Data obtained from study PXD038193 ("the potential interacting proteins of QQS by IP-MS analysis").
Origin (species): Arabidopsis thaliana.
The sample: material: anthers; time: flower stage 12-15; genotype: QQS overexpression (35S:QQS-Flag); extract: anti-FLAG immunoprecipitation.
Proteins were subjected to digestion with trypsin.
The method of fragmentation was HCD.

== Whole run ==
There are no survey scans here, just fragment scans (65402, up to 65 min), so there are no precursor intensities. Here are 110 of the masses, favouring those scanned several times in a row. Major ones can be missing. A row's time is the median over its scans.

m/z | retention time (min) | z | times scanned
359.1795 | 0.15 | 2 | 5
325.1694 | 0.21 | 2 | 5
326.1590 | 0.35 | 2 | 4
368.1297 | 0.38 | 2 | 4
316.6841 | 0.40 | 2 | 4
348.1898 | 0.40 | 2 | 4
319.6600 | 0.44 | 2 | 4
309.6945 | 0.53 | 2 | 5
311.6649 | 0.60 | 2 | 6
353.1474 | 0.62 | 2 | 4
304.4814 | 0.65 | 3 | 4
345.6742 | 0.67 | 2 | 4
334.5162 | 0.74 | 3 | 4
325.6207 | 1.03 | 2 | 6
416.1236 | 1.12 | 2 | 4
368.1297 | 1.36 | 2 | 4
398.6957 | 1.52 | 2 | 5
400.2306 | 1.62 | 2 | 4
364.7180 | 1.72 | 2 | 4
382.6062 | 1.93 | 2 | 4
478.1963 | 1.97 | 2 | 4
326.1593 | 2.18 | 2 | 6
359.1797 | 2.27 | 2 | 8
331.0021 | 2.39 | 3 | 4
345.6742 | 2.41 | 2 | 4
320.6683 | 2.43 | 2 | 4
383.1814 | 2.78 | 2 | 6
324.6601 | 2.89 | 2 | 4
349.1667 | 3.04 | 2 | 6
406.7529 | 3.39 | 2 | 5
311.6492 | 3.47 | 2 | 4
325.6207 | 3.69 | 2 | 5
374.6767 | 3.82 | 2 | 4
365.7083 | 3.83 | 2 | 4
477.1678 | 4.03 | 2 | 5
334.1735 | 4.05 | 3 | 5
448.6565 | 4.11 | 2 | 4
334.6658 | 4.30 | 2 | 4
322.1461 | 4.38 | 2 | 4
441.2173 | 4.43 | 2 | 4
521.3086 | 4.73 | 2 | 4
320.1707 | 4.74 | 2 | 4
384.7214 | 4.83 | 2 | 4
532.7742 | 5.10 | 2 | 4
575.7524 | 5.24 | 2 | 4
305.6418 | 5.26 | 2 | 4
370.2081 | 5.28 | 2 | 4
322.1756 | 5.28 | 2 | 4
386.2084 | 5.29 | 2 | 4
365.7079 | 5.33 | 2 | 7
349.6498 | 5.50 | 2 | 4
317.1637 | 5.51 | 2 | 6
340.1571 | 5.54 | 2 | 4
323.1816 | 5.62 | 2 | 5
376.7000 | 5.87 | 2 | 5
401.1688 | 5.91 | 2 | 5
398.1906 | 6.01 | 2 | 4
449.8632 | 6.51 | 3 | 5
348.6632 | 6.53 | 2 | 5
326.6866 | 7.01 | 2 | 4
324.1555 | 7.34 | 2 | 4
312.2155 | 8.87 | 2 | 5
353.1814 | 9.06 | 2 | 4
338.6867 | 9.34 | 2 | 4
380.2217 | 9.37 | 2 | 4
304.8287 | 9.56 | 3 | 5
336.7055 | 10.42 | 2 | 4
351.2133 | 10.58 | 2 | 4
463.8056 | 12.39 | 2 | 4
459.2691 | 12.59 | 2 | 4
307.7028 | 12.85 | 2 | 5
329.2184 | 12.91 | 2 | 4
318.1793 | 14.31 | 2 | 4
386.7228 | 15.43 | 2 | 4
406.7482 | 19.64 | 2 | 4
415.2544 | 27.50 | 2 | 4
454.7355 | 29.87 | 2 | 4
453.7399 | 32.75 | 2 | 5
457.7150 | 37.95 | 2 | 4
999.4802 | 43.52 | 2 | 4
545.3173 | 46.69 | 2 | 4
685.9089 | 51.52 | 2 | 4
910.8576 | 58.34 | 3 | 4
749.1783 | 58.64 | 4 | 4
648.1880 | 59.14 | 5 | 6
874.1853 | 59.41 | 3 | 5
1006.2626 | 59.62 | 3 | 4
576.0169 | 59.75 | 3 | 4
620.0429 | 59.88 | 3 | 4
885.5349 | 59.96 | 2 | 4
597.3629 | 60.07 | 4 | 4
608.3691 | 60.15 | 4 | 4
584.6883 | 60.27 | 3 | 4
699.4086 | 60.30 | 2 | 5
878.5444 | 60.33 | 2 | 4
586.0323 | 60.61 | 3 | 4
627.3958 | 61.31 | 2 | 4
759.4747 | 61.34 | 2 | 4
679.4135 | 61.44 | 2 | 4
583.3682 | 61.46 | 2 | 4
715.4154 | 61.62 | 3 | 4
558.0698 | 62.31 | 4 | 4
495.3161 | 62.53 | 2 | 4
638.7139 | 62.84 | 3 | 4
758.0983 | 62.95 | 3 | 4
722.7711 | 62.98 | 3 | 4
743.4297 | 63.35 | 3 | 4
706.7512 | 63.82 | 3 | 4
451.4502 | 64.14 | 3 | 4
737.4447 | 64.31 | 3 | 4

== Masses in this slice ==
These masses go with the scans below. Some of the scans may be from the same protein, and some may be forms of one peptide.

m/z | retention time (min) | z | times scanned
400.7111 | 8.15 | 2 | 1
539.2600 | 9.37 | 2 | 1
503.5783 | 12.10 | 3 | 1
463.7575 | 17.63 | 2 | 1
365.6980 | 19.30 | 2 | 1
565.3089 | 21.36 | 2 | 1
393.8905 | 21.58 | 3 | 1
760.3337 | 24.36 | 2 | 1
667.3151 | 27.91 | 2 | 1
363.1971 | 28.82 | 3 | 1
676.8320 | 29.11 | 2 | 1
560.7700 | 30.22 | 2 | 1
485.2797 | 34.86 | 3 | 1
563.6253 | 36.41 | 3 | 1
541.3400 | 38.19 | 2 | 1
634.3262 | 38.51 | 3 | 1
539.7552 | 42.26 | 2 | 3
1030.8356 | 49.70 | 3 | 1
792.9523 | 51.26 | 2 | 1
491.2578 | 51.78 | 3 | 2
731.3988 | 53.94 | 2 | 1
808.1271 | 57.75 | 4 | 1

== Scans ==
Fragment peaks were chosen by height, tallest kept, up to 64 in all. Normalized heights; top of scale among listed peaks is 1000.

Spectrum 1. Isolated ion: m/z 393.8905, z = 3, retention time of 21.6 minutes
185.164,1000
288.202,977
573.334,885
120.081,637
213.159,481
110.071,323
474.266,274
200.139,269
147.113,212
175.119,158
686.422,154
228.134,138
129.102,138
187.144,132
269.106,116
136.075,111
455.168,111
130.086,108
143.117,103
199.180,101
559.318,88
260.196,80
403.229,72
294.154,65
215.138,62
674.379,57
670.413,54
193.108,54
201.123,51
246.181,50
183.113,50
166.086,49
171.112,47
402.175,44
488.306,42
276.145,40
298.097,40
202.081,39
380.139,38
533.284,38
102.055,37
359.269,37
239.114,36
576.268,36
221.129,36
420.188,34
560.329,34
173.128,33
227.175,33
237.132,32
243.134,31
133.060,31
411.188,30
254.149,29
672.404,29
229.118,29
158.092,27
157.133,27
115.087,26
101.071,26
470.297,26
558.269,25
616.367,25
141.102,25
ID: LVC[Carbamidomethyl]HPLDVVK
Confidence: leaning, 75%
Protein: Mitochondrial thiamine diphosphate carrier 1 (At3g21390, Q8RXZ9) (or a close relative), if the peptide is right
Peak identities: [(110.07, "H immonium"), (129.10, "y1-H2O"), (130.09, "y1-NH3"), (147.11, "y1"), (173.13, "y3++"), (185.16, "a2"), (213.16, "b2"), (246.18, "y2"), (670.41, "y6")]

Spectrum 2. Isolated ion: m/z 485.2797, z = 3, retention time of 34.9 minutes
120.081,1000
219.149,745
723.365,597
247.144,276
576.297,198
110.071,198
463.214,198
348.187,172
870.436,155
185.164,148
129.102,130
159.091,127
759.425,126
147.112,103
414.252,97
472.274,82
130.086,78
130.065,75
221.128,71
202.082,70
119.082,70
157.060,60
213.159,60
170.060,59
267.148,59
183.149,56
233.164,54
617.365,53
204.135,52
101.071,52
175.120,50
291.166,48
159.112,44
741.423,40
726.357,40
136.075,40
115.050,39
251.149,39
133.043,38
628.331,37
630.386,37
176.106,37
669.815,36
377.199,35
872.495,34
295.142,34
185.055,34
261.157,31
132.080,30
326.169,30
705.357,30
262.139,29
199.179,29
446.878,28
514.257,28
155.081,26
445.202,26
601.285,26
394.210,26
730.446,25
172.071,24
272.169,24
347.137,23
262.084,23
ID: KLEEQIQLPLDK
Confidence: fairly confident, 90%
Protein: hypothetical protein (At3g07640, A0A384LJJ6)
Peak identities: [(101.07, "Q immonium"), (129.10, "y1-H2O"), (130.09, "y1-NH3"), (147.11, "y1"), (262.14, "y2"), (472.27, "y4"), (628.33, "b5"), (741.42, "b6")]

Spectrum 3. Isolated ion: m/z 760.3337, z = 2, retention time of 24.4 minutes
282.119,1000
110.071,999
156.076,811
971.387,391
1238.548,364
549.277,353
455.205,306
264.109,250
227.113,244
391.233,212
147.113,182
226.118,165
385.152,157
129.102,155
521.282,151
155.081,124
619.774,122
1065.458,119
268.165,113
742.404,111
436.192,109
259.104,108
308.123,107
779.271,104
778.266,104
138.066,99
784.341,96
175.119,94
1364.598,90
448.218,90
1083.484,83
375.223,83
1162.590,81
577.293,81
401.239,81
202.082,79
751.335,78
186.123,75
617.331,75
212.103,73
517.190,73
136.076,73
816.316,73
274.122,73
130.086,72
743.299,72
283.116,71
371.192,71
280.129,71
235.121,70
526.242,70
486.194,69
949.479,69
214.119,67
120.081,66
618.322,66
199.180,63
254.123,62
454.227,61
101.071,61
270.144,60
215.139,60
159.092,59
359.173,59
ID: SGHPGLPMGC[Carbamidomethyl]APMAH
Confidence: confident, 99%
Protein: Transketolase-1, chloroplastic (TKL-1, Q8RWV0)
Peak identities: [(110.07, "H immonium"), (138.07, "y1-H2O"), (155.08, "internal PG"), (156.08, "y1"), (227.11, "y2"), (254.12, "a3"), (264.11, "b3-H2O"), (268.17, "internal PGL"), (282.12, "b3"), (436.19, "b5"), (455.21, "y4"), (486.19, "y9++"), (517.19, "internal PMGC[Carbamidomethyl]A"), (521.28, "a6"), (526.24, "y5"), (549.28, "b6"), (619.77, "y12++"), (743.30, "y7"), (751.34, "prec-H2O++"), (971.39, "y9"), (1065.46, "b11"), (1238.55, "y12"), (1364.60, "b14")]

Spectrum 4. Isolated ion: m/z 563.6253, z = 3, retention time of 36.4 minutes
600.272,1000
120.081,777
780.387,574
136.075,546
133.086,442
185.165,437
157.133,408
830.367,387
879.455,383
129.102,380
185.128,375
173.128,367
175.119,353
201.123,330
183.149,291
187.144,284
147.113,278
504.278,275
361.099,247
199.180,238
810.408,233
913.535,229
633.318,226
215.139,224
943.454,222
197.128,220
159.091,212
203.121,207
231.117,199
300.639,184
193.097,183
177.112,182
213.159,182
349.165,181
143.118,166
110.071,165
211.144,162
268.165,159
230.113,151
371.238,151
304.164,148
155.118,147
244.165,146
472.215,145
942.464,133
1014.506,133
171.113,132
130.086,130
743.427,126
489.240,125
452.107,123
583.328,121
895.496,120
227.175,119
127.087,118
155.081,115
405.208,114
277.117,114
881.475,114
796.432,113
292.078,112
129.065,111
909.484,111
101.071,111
ID: REDAQPLVFEVTER
Confidence: confident, 99%
Protein: Protein TIC 55, chloroplastic (TIC55, Q9SK50)
Peak identities: [(101.07, "Q immonium"), (120.08, "F immonium"), (175.12, "y1"), (300.64, "b5++"), (304.16, "y2"), (349.17, "b6++"), (405.21, "y3"), (472.22, "b4"), (504.28, "y4"), (600.27, "b5"), (633.32, "y5"), (780.39, "y6"), (810.41, "b7"), (879.46, "y7"), (909.48, "b8")]

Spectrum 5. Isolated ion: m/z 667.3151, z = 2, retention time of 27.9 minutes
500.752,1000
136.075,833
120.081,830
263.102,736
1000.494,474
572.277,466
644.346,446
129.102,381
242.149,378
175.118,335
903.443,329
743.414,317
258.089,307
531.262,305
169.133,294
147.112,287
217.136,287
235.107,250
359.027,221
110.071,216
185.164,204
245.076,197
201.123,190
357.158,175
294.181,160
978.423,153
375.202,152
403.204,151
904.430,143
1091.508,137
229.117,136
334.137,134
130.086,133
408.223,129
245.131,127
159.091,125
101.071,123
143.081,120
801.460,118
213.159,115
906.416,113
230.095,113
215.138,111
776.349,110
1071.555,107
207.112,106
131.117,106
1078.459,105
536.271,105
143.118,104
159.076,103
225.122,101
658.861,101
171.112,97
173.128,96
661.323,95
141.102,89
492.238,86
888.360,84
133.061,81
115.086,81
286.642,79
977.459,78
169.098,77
ID: FDAPC[Carbamidomethyl]VLQNNR
Confidence: fairly confident, 90%
Protein: Protein TIC 55, chloroplastic (TIC55, Q9SK50)
Peak identities: [(101.07, "Q immonium"), (120.08, "F immonium"), (141.10, "internal AP-CO"), (169.10, "internal AP"), (175.12, "y1"), (185.16, "internal VL-CO"), (213.16, "internal VL"), (230.10, "internal PC[Carbamidomethyl]-CO"), (235.11, "a2"), (242.15, "internal LQ"), (258.09, "internal PC[Carbamidomethyl]"), (263.10, "b2"), (334.14, "b3"), (357.16, "internal PC[Carbamidomethyl]V"), (403.20, "y3"), (492.24, "y8-NH3++"), (500.75, "y8++"), (531.26, "y4"), (536.27, "y9++"), (644.35, "y5"), (743.41, "y6"), (903.44, "y7"), (1000.49, "y8")]

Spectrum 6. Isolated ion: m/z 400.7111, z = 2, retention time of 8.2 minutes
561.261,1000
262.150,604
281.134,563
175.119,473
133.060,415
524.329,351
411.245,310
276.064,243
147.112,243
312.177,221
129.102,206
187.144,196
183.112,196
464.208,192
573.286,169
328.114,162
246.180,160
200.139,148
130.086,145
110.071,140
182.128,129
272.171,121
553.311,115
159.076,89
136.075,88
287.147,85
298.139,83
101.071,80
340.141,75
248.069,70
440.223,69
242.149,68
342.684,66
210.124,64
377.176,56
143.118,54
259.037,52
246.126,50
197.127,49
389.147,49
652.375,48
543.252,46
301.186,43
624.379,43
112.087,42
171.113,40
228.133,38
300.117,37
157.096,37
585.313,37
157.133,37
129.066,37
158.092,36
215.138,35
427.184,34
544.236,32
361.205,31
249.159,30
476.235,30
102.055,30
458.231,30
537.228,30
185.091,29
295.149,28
ID: QVPDDVK
Confidence: leaning, 80%
Protein: Transketolase-1, chloroplastic (TKL-1, Q8RWV0), if the peptide is right
Peak identities: [(101.07, "a1"), (129.10, "y1-H2O"), (130.09, "y1-NH3"), (147.11, "y1"), (200.14, "a2"), (210.12, "b2-H2O"), (228.13, "b2"), (246.18, "y2"), (287.15, "y5++"), (361.21, "y3"), (476.24, "y4"), (537.23, "b5-H2O"), (573.29, "y5")]

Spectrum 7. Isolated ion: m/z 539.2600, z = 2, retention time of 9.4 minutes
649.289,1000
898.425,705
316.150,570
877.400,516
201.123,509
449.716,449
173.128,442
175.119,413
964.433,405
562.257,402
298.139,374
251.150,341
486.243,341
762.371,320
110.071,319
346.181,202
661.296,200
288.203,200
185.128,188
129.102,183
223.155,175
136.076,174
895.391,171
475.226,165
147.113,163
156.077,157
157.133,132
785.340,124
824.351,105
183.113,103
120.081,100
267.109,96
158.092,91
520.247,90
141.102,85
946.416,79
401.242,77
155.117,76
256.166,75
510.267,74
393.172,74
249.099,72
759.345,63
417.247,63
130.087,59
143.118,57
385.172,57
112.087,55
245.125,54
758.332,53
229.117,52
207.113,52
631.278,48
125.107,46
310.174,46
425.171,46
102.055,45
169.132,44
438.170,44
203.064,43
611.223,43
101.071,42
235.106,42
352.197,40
ID: LSDLSSEGNR
Confidence: confident, 99%
Protein: Stearoyl-[acyl-carrier-protein] 9-desaturase 1, chloroplastic (S-ACP-DES1, Q9LF04)
Peak identities: [(102.06, "E immonium"), (112.09, "R-NH3 immonium"), (158.09, "y1-NH3"), (173.13, "a2"), (175.12, "y1"), (183.11, "b2-H2O"), (201.12, "b2"), (229.12, "internal DL"), (298.14, "b3-H2O"), (316.15, "b3"), (346.18, "y3"), (475.23, "y4"), (562.26, "y5"), (631.28, "y6-H2O"), (649.29, "y6"), (762.37, "y7"), (877.40, "y8"), (946.42, "y9-H2O"), (964.43, "y9")]

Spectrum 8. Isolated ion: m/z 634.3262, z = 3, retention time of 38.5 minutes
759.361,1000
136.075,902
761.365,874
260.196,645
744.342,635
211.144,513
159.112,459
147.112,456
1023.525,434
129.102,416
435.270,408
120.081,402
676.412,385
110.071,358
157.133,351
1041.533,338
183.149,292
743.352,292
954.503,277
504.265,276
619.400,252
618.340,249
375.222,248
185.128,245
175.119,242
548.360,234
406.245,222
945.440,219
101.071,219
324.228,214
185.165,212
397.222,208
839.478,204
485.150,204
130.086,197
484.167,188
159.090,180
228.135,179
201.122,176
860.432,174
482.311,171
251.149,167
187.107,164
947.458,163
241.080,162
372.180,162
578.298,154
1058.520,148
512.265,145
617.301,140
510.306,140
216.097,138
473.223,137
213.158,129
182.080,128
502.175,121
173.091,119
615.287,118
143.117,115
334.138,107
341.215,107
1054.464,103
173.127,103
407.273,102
ID: ALLHLAGYDSVQEEDLK
Confidence: confident, 99%
Protein: Transketolase-1, chloroplastic (TKL-1, Q8RWV0)
Peak identities: [(101.07, "Q immonium"), (110.07, "H immonium"), (129.10, "y1-H2O"), (130.09, "y1-NH3"), (136.08, "Y immonium"), (147.11, "y1"), (157.13, "a2"), (159.11, "internal SV-CO"), (185.13, "b2"), (187.11, "internal SV"), (228.14, "internal VQ"), (251.15, "internal LH"), (260.20, "y2"), (372.18, "y6-H2O++"), (375.22, "y3"), (407.27, "a4"), (435.27, "b4"), (502.18, "internal QEED"), (504.27, "y4"), (512.27, "b10-H2O++"), (548.36, "b5"), (676.41, "b7"), (743.35, "y6-H2O"), (744.34, "y6-NH3"), (761.37, "y6"), (839.48, "b8"), (860.43, "y7"), (947.46, "y8"), (954.50, "b9"), (1023.53, "b10-H2O"), (1041.53, "b10")]

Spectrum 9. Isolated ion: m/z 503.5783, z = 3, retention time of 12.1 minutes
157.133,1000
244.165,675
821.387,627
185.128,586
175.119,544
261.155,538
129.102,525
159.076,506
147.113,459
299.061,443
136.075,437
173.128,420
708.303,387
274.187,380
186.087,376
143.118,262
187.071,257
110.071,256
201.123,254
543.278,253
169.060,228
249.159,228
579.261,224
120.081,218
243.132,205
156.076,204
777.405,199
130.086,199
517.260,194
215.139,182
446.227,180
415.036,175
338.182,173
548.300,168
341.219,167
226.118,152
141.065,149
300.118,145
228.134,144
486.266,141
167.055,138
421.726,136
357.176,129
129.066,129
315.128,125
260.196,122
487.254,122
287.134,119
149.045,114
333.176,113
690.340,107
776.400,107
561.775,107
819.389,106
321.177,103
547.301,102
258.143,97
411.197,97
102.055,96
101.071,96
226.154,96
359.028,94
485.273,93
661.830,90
ID: DASIEAYNKPGSEK
Confidence: fairly confident, 90%
Protein: ISWI chromatin-remodeling complex ATPase CHR11 (CHR11, Q8RWY3) (or a close relative)
Peak identities: [(102.06, "E immonium"), (129.10, "y1-H2O"), (130.09, "y1-NH3"), (136.08, "Y immonium"), (147.11, "y1"), (159.08, "a2"), (169.06, "b2-H2O"), (187.07, "b2"), (258.14, "y2-H2O"), (517.26, "y5"), (561.78, "y10++"), (661.83, "y12++")]

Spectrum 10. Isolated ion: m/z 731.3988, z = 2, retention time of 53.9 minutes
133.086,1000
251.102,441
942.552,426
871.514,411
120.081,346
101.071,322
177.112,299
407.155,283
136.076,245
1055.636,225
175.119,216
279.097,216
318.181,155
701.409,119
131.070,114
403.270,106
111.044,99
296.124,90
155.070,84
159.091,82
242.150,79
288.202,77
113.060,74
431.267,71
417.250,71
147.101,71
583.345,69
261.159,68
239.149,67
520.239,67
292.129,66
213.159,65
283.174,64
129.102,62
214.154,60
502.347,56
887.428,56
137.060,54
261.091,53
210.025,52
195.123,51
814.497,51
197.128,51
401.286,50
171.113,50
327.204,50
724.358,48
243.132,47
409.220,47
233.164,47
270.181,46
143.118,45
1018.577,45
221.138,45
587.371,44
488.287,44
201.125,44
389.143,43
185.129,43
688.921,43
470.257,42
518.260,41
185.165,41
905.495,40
ID: DYQLAGLNWLIR
Confidence: confident, 99%
Protein: ISWI chromatin-remodeling complex ATPase CHR11 (CHR11, Q8RWY3) (or a close relative)
Peak identities: [(101.07, "Q immonium"), (136.08, "Y immonium"), (159.09, "W immonium"), (175.12, "y1"), (242.15, "internal LAG"), (251.10, "a2"), (279.10, "b2"), (288.20, "y2"), (389.14, "b3-H2O"), (401.29, "y3"), (407.16, "b3"), (520.24, "b4"), (587.37, "y4"), (701.41, "y5"), (814.50, "y6"), (871.51, "y7"), (942.55, "y8"), (1055.64, "y9")]

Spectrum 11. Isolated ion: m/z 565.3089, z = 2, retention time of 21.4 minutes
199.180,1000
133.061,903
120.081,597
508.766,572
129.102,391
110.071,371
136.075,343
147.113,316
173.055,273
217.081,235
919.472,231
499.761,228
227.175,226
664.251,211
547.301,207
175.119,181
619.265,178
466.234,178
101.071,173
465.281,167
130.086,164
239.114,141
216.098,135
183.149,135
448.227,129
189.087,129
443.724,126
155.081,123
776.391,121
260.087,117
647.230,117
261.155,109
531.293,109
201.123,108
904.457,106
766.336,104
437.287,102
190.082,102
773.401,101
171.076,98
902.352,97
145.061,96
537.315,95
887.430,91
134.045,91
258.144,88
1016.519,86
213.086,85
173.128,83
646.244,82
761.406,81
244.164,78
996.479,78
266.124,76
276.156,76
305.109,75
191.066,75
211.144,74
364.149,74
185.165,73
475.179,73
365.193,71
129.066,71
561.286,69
ID: LPGTSIEGVEK
Confidence: confident, 99%
Protein: Transketolase-1, chloroplastic (TKL-1, Q8RWV0)
Peak identities: [(129.10, "y1-H2O"), (130.09, "y1-NH3"), (147.11, "y1"), (183.15, "a2"), (211.14, "b2"), (258.14, "y2-H2O"), (276.16, "y2"), (499.76, "y10-H2O++"), (508.77, "y10++"), (561.29, "y5"), (761.41, "y7"), (919.47, "y9"), (1016.52, "y10")]

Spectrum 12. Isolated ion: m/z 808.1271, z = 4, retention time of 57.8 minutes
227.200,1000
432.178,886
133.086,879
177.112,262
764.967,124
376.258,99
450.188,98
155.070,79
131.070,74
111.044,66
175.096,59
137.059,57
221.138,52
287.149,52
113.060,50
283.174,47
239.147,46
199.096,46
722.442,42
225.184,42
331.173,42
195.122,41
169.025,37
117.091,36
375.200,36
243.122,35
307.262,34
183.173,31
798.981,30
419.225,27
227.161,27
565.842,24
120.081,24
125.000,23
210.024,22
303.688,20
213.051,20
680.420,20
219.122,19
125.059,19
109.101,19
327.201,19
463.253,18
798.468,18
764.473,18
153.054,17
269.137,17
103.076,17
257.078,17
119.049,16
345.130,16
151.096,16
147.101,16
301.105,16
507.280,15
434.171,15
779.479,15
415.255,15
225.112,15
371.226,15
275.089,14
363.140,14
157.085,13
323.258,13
ID: unknown

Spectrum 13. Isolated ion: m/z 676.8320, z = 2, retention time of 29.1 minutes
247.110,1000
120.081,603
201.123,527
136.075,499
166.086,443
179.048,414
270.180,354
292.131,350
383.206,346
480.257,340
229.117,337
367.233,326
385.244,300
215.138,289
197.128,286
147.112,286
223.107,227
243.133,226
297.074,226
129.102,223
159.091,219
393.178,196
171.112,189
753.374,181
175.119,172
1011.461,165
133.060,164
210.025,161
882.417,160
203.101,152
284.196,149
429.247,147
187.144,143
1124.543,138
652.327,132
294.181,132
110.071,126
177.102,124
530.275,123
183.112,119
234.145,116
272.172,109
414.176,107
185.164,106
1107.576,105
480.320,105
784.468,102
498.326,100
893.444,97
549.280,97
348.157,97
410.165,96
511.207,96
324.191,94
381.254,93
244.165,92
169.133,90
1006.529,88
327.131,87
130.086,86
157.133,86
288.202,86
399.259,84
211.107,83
ID: EVLEETGFDVSK
Confidence: confident, 99%
Protein: mRNA-decapping enzyme subunit 2 (DCP2, Q8GW31)
Peak identities: [(120.08, "F immonium"), (129.10, "y1-H2O"), (130.09, "y1-NH3"), (147.11, "y1"), (201.12, "a2"), (211.11, "b2-H2O"), (229.12, "b2"), (234.15, "y2"), (324.19, "b3-H2O"), (652.33, "y6"), (753.37, "y7"), (882.42, "y8"), (1011.46, "y9"), (1124.54, "y10")]

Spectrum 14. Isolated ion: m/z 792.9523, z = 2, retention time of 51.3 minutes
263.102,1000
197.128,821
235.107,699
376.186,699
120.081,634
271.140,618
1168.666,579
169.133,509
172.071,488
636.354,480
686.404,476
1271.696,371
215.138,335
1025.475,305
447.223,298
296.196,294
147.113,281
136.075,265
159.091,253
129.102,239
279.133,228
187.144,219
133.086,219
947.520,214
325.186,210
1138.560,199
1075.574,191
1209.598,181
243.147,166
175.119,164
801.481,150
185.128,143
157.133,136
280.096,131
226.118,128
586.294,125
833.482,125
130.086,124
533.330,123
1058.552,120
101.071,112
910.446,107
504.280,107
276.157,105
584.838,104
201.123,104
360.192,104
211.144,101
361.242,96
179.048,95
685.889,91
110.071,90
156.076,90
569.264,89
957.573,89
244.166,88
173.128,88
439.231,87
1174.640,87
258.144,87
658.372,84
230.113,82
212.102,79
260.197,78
ID: LTVPVQNFPSLLEK
Confidence: confident, 99%
Protein: U1-type domain-containing protein (Q8LDC0)
Peak identities: [(101.07, "Q immonium"), (120.08, "F immonium"), (129.10, "y1-H2O"), (130.09, "y1-NH3"), (147.11, "y1"), (187.14, "a2"), (197.13, "b2-H2O"), (215.14, "b2"), (258.14, "y2-H2O"), (276.16, "y2"), (296.20, "b3-H2O"), (325.19, "internal PVQ"), (439.23, "internal PVQN"), (586.29, "internal PVQNF"), (636.35, "y11++"), (685.89, "y12++"), (686.40, "y6"), (833.48, "y7"), (947.52, "y8"), (1058.55, "y9-NH3"), (1075.57, "y9"), (1174.64, "y10"), (1271.70, "y11")]

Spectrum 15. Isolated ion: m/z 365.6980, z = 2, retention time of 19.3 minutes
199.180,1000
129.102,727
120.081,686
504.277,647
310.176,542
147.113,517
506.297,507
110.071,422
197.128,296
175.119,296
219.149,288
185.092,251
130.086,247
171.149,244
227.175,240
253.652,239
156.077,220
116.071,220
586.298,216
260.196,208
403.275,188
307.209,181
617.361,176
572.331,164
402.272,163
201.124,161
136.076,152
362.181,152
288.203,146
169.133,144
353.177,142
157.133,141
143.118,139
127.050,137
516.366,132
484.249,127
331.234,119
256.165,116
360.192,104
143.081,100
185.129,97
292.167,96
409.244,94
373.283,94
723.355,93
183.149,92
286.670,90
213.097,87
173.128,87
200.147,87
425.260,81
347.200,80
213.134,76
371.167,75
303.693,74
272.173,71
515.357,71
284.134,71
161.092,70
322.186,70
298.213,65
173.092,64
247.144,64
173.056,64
ID: FVLSAGH
Confidence: fairly confident, 85%
Protein: Transketolase-1, chloroplastic (TKL-1, Q8RWV0) (or a close relative)
Peak identities: [(110.07, "H immonium"), (120.08, "F immonium"), (156.08, "y1"), (213.10, "y2"), (219.15, "a2"), (247.14, "b2"), (284.13, "y3"), (292.17, "y6++"), (371.17, "y4"), (484.25, "y5")]

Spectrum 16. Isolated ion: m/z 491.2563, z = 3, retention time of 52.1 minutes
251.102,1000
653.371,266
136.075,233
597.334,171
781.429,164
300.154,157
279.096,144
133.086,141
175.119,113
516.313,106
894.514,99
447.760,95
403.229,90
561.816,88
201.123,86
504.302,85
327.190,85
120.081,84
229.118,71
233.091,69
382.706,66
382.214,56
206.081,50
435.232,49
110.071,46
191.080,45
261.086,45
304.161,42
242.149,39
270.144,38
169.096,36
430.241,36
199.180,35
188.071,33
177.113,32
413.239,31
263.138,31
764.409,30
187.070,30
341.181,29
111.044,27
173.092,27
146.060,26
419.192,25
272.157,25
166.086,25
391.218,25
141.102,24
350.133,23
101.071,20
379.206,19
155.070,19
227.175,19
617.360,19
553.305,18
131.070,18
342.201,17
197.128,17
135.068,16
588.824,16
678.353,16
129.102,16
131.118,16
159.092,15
ID: DYADILQHLVER
Confidence: confident, 99%
Protein: Stearoyl-[acyl-carrier-protein] 9-desaturase 1, chloroplastic (S-ACP-DES1, Q9LF04)
Peak identities: [(101.07, "Q immonium"), (110.07, "H immonium"), (136.08, "Y immonium"), (175.12, "y1"), (187.07, "internal AD"), (199.18, "internal IL-CO"), (201.12, "internal DI-CO"), (227.18, "internal IL"), (229.12, "internal DI"), (242.15, "internal LQ"), (251.10, "a2"), (261.09, "b2-H2O"), (279.10, "b2"), (300.15, "internal ADI"), (304.16, "y2"), (327.19, "y5++"), (342.20, "internal DIL"), (350.13, "b3"), (379.21, "internal LQH"), (382.21, "y6-H2O++"), (382.71, "y6-NH3++"), (391.22, "y6++"), (403.23, "y3"), (413.24, "internal ADIL"), (447.76, "y7++"), (504.30, "y8++"), (516.31, "y4"), (553.31, "y9-NH3++"), (561.82, "y9++"), (588.82, "y10-NH3++"), (597.33, "y10++"), (653.37, "y5"), (764.41, "y6-NH3"), (781.43, "y6"), (894.51, "y7")]

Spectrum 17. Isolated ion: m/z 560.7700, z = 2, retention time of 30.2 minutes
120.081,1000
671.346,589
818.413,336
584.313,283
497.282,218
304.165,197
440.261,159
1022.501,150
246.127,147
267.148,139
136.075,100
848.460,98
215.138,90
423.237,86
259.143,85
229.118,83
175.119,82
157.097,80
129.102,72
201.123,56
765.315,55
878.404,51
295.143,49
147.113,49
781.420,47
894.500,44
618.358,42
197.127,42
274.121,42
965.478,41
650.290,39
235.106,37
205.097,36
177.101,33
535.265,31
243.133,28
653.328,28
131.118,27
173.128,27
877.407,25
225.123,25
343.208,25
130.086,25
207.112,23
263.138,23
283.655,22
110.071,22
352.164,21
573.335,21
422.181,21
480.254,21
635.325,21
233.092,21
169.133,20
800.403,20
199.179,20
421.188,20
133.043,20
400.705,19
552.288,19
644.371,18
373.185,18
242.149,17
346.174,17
ID: ELLDDLC[Carbamidomethyl]SR
Confidence: fairly confident, 90%
Protein: mRNA-decapping enzyme subunit 2 (DCP2, Q8GW31)
Peak identities: [(133.04, "C(cam) immonium"), (175.12, "y1"), (215.14, "a2"), (225.12, "b2-H2O"), (243.13, "b2"), (422.18, "y3"), (535.27, "y4"), (650.29, "y5"), (765.32, "y6"), (878.40, "y7")]
Likely co-fragmented peptide: VGFFSSGPPAR, charge 2, m/z 561.29; its peaks: b2 157.10, b3 304.17, y3 343.21, y4 440.26, y5 497.28, y6 584.31, y7 671.35, y8 818.41, y9 965.48, y10 1022.50

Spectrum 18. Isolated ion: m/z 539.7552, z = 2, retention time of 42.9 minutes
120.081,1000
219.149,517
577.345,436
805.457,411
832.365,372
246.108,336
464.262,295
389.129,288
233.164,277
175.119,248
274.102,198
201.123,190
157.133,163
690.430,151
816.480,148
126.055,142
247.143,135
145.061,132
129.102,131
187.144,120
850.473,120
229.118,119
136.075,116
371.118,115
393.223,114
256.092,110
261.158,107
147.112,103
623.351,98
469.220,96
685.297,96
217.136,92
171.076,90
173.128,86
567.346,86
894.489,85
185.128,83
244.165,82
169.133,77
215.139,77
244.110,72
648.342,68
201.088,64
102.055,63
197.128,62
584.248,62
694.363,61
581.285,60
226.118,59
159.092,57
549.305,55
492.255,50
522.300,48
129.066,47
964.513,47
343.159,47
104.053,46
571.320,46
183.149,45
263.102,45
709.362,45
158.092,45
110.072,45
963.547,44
ID: FVFTDYMR
Confidence: fairly confident, 85%
Protein: Transketolase-1, chloroplastic (TKL-1, Q8RWV0) (or a close relative)
Peak identities: [(104.05, "M immonium"), (120.08, "F immonium"), (136.08, "Y immonium"), (158.09, "y1-NH3"), (175.12, "y1"), (219.15, "a2"), (247.14, "b2"), (469.22, "y3"), (584.25, "y4"), (685.30, "y5"), (832.37, "y6")]

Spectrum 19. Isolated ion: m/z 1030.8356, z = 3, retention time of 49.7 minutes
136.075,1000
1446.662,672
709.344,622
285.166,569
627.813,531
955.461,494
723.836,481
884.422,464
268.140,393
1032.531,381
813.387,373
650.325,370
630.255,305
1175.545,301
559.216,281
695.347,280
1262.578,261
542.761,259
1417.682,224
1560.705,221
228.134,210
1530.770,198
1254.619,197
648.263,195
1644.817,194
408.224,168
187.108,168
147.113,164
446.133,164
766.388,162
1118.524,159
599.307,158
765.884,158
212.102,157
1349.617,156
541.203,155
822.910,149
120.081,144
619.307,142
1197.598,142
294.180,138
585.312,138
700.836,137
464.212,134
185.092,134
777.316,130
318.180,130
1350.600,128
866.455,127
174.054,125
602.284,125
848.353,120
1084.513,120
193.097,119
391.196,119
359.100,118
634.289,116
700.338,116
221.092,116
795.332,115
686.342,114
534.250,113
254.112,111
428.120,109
ID: unidentified

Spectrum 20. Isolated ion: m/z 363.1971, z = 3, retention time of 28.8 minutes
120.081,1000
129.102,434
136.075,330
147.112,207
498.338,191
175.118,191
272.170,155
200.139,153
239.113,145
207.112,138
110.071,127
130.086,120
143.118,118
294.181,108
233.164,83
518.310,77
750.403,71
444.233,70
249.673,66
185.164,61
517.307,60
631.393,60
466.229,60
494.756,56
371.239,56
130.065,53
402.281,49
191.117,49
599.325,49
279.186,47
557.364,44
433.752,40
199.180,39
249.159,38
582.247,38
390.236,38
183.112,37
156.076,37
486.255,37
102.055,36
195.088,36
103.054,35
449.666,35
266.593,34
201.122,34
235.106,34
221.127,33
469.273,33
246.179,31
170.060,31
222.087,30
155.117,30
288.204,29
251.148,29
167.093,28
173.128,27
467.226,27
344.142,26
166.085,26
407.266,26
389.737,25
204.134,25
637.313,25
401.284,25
ID: VTHIDDIFK
Confidence: confident, 99%
Protein: mRNA-decapping enzyme subunit 2 (DCP2, Q8GW31)
Peak identities: [(110.07, "H immonium"), (120.08, "F immonium"), (129.10, "y1-H2O"), (130.09, "y1-NH3"), (147.11, "y1"), (173.13, "a2"), (183.11, "b2-H2O"), (201.12, "b2"), (204.13, "y3++"), (294.18, "y2"), (344.14, "internal IDD"), (390.24, "y3-NH3"), (407.27, "y3"), (444.23, "y7++"), (467.23, "internal THID"), (494.76, "y8++"), (637.31, "y5"), (750.40, "y6")]

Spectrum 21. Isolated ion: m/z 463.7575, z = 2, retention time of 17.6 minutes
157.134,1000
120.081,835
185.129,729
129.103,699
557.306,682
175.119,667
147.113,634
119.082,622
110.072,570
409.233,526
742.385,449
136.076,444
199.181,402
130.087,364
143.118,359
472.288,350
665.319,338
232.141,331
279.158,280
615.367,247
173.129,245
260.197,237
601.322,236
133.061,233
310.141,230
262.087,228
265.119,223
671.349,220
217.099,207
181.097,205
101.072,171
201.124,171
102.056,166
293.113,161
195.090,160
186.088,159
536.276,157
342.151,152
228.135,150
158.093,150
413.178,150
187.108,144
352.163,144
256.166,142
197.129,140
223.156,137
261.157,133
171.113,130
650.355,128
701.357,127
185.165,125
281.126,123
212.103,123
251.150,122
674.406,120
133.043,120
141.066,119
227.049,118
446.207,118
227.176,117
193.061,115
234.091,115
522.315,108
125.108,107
ID: unidentified

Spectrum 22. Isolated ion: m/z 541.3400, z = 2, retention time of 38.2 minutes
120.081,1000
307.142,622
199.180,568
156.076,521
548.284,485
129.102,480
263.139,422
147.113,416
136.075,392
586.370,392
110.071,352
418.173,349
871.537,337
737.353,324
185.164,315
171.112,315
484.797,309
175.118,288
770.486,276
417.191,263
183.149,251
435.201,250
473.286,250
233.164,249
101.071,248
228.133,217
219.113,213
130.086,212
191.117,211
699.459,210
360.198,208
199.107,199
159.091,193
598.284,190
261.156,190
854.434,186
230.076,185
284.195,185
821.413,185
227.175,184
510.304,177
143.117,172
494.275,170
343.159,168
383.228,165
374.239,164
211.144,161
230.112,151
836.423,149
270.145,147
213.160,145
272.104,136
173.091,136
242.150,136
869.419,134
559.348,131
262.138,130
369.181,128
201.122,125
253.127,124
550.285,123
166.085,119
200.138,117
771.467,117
ID: LPTAILIGQR
Confidence: confident, 99%
Protein: hypothetical protein (At3g07640, A0A384LJJ6)
Peak identities: [(101.07, "Q immonium"), (175.12, "y1"), (183.15, "a2"), (211.14, "b2"), (284.20, "a3"), (360.20, "y3"), (383.23, "b4"), (473.29, "y4"), (484.80, "y9++"), (586.37, "y5"), (770.49, "y7"), (871.54, "y8")]

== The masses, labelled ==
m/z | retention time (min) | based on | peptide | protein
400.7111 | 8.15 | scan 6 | QVPDDVK (uncertain) | TKL-1, if the peptide is right
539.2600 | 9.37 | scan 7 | LSDLSSEGNR | S-ACP-DES1
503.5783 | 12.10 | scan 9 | DASIEAYNKPGSEK | CHR11 (or a close relative)
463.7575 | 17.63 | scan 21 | unlabelled | -
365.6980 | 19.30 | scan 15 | FVLSAGH | TKL-1 (or a close relative)
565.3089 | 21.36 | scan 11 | LPGTSIEGVEK | TKL-1
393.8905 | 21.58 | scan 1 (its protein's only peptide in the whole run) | LVC[Carbamidomethyl]HPLDVVK (uncertain) | At3g21390 (or a close relative), if the peptide is right (rests on one peptide)
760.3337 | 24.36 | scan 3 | SGHPGLPMGC[Carbamidomethyl]APMAH | TKL-1
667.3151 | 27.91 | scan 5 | FDAPC[Carbamidomethyl]VLQNNR | TIC55
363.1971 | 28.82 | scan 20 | VTHIDDIFK | DCP2
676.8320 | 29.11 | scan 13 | EVLEETGFDVSK | DCP2
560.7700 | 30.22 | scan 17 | ELLDDLC[Carbamidomethyl]SR | DCP2
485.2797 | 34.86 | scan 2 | KLEEQIQLPLDK | hypothetical protein (A0A384LJJ6)
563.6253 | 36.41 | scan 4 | REDAQPLVFEVTER | TIC55
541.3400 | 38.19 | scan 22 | LPTAILIGQR | hypothetical protein (A0A384LJJ6)
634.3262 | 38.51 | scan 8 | ALLHLAGYDSVQEEDLK | TKL-1
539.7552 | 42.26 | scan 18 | FVFTDYMR | TKL-1 (or a close relative)
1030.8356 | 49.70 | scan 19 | unlabelled | -
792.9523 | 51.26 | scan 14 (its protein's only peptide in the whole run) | LTVPVQNFPSLLEK | U1-type domain-containing protein (Q8LDC0) (rests on one peptide)
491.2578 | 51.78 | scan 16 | DYADILQHLVER | S-ACP-DES1
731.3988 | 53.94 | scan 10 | DYQLAGLNWLIR | CHR11 (or a close relative)
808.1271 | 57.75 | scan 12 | unlabelled | -

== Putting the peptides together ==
- Scans 2 and 22: 2 peptides of hypothetical protein (At3g07640, A0A384LJJ6). These scans cover residues 35-46 and 176-185 of its 241 residues.
- Scans 3, 8, 11, 15 and 18: 5 peptides of Transketolase-1, chloroplastic (TKL-1, Q8RWV0). These scans cover residues 101-115, 137-143, 150-166, 513-520 and 604-614 of its 741 residues. 2 of the peptides could also come from a close relative. Scan 6 may belong here too.
- Scans 4 and 5: 2 peptides of Protein TIC 55, chloroplastic (TIC55, Q9SK50). These scans cover residues 256-269 and 293-303 of its 539 residues.
- Scans 7 and 16: 2 peptides of Stearoyl-[acyl-carrier-protein] 9-desaturase 1, chloroplastic (S-ACP-DES1, Q9LF04). These scans cover residues 326-337 and 343-352 of its 394 residues.
- Scans 9 and 10: 2 peptides of ISWI chromatin-remodeling complex ATPase CHR11 (CHR11, Q8RWY3). These scans cover residues 191-202 and 546-559 of its 1056 residues. Each could also come from a close relative.
- Scans 13, 17 and 20: 3 peptides of mRNA-decapping enzyme subunit 2 (DCP2, Q8GW31). These scans cover residues 22-30, 91-99 and 154-165 of its 373 residues.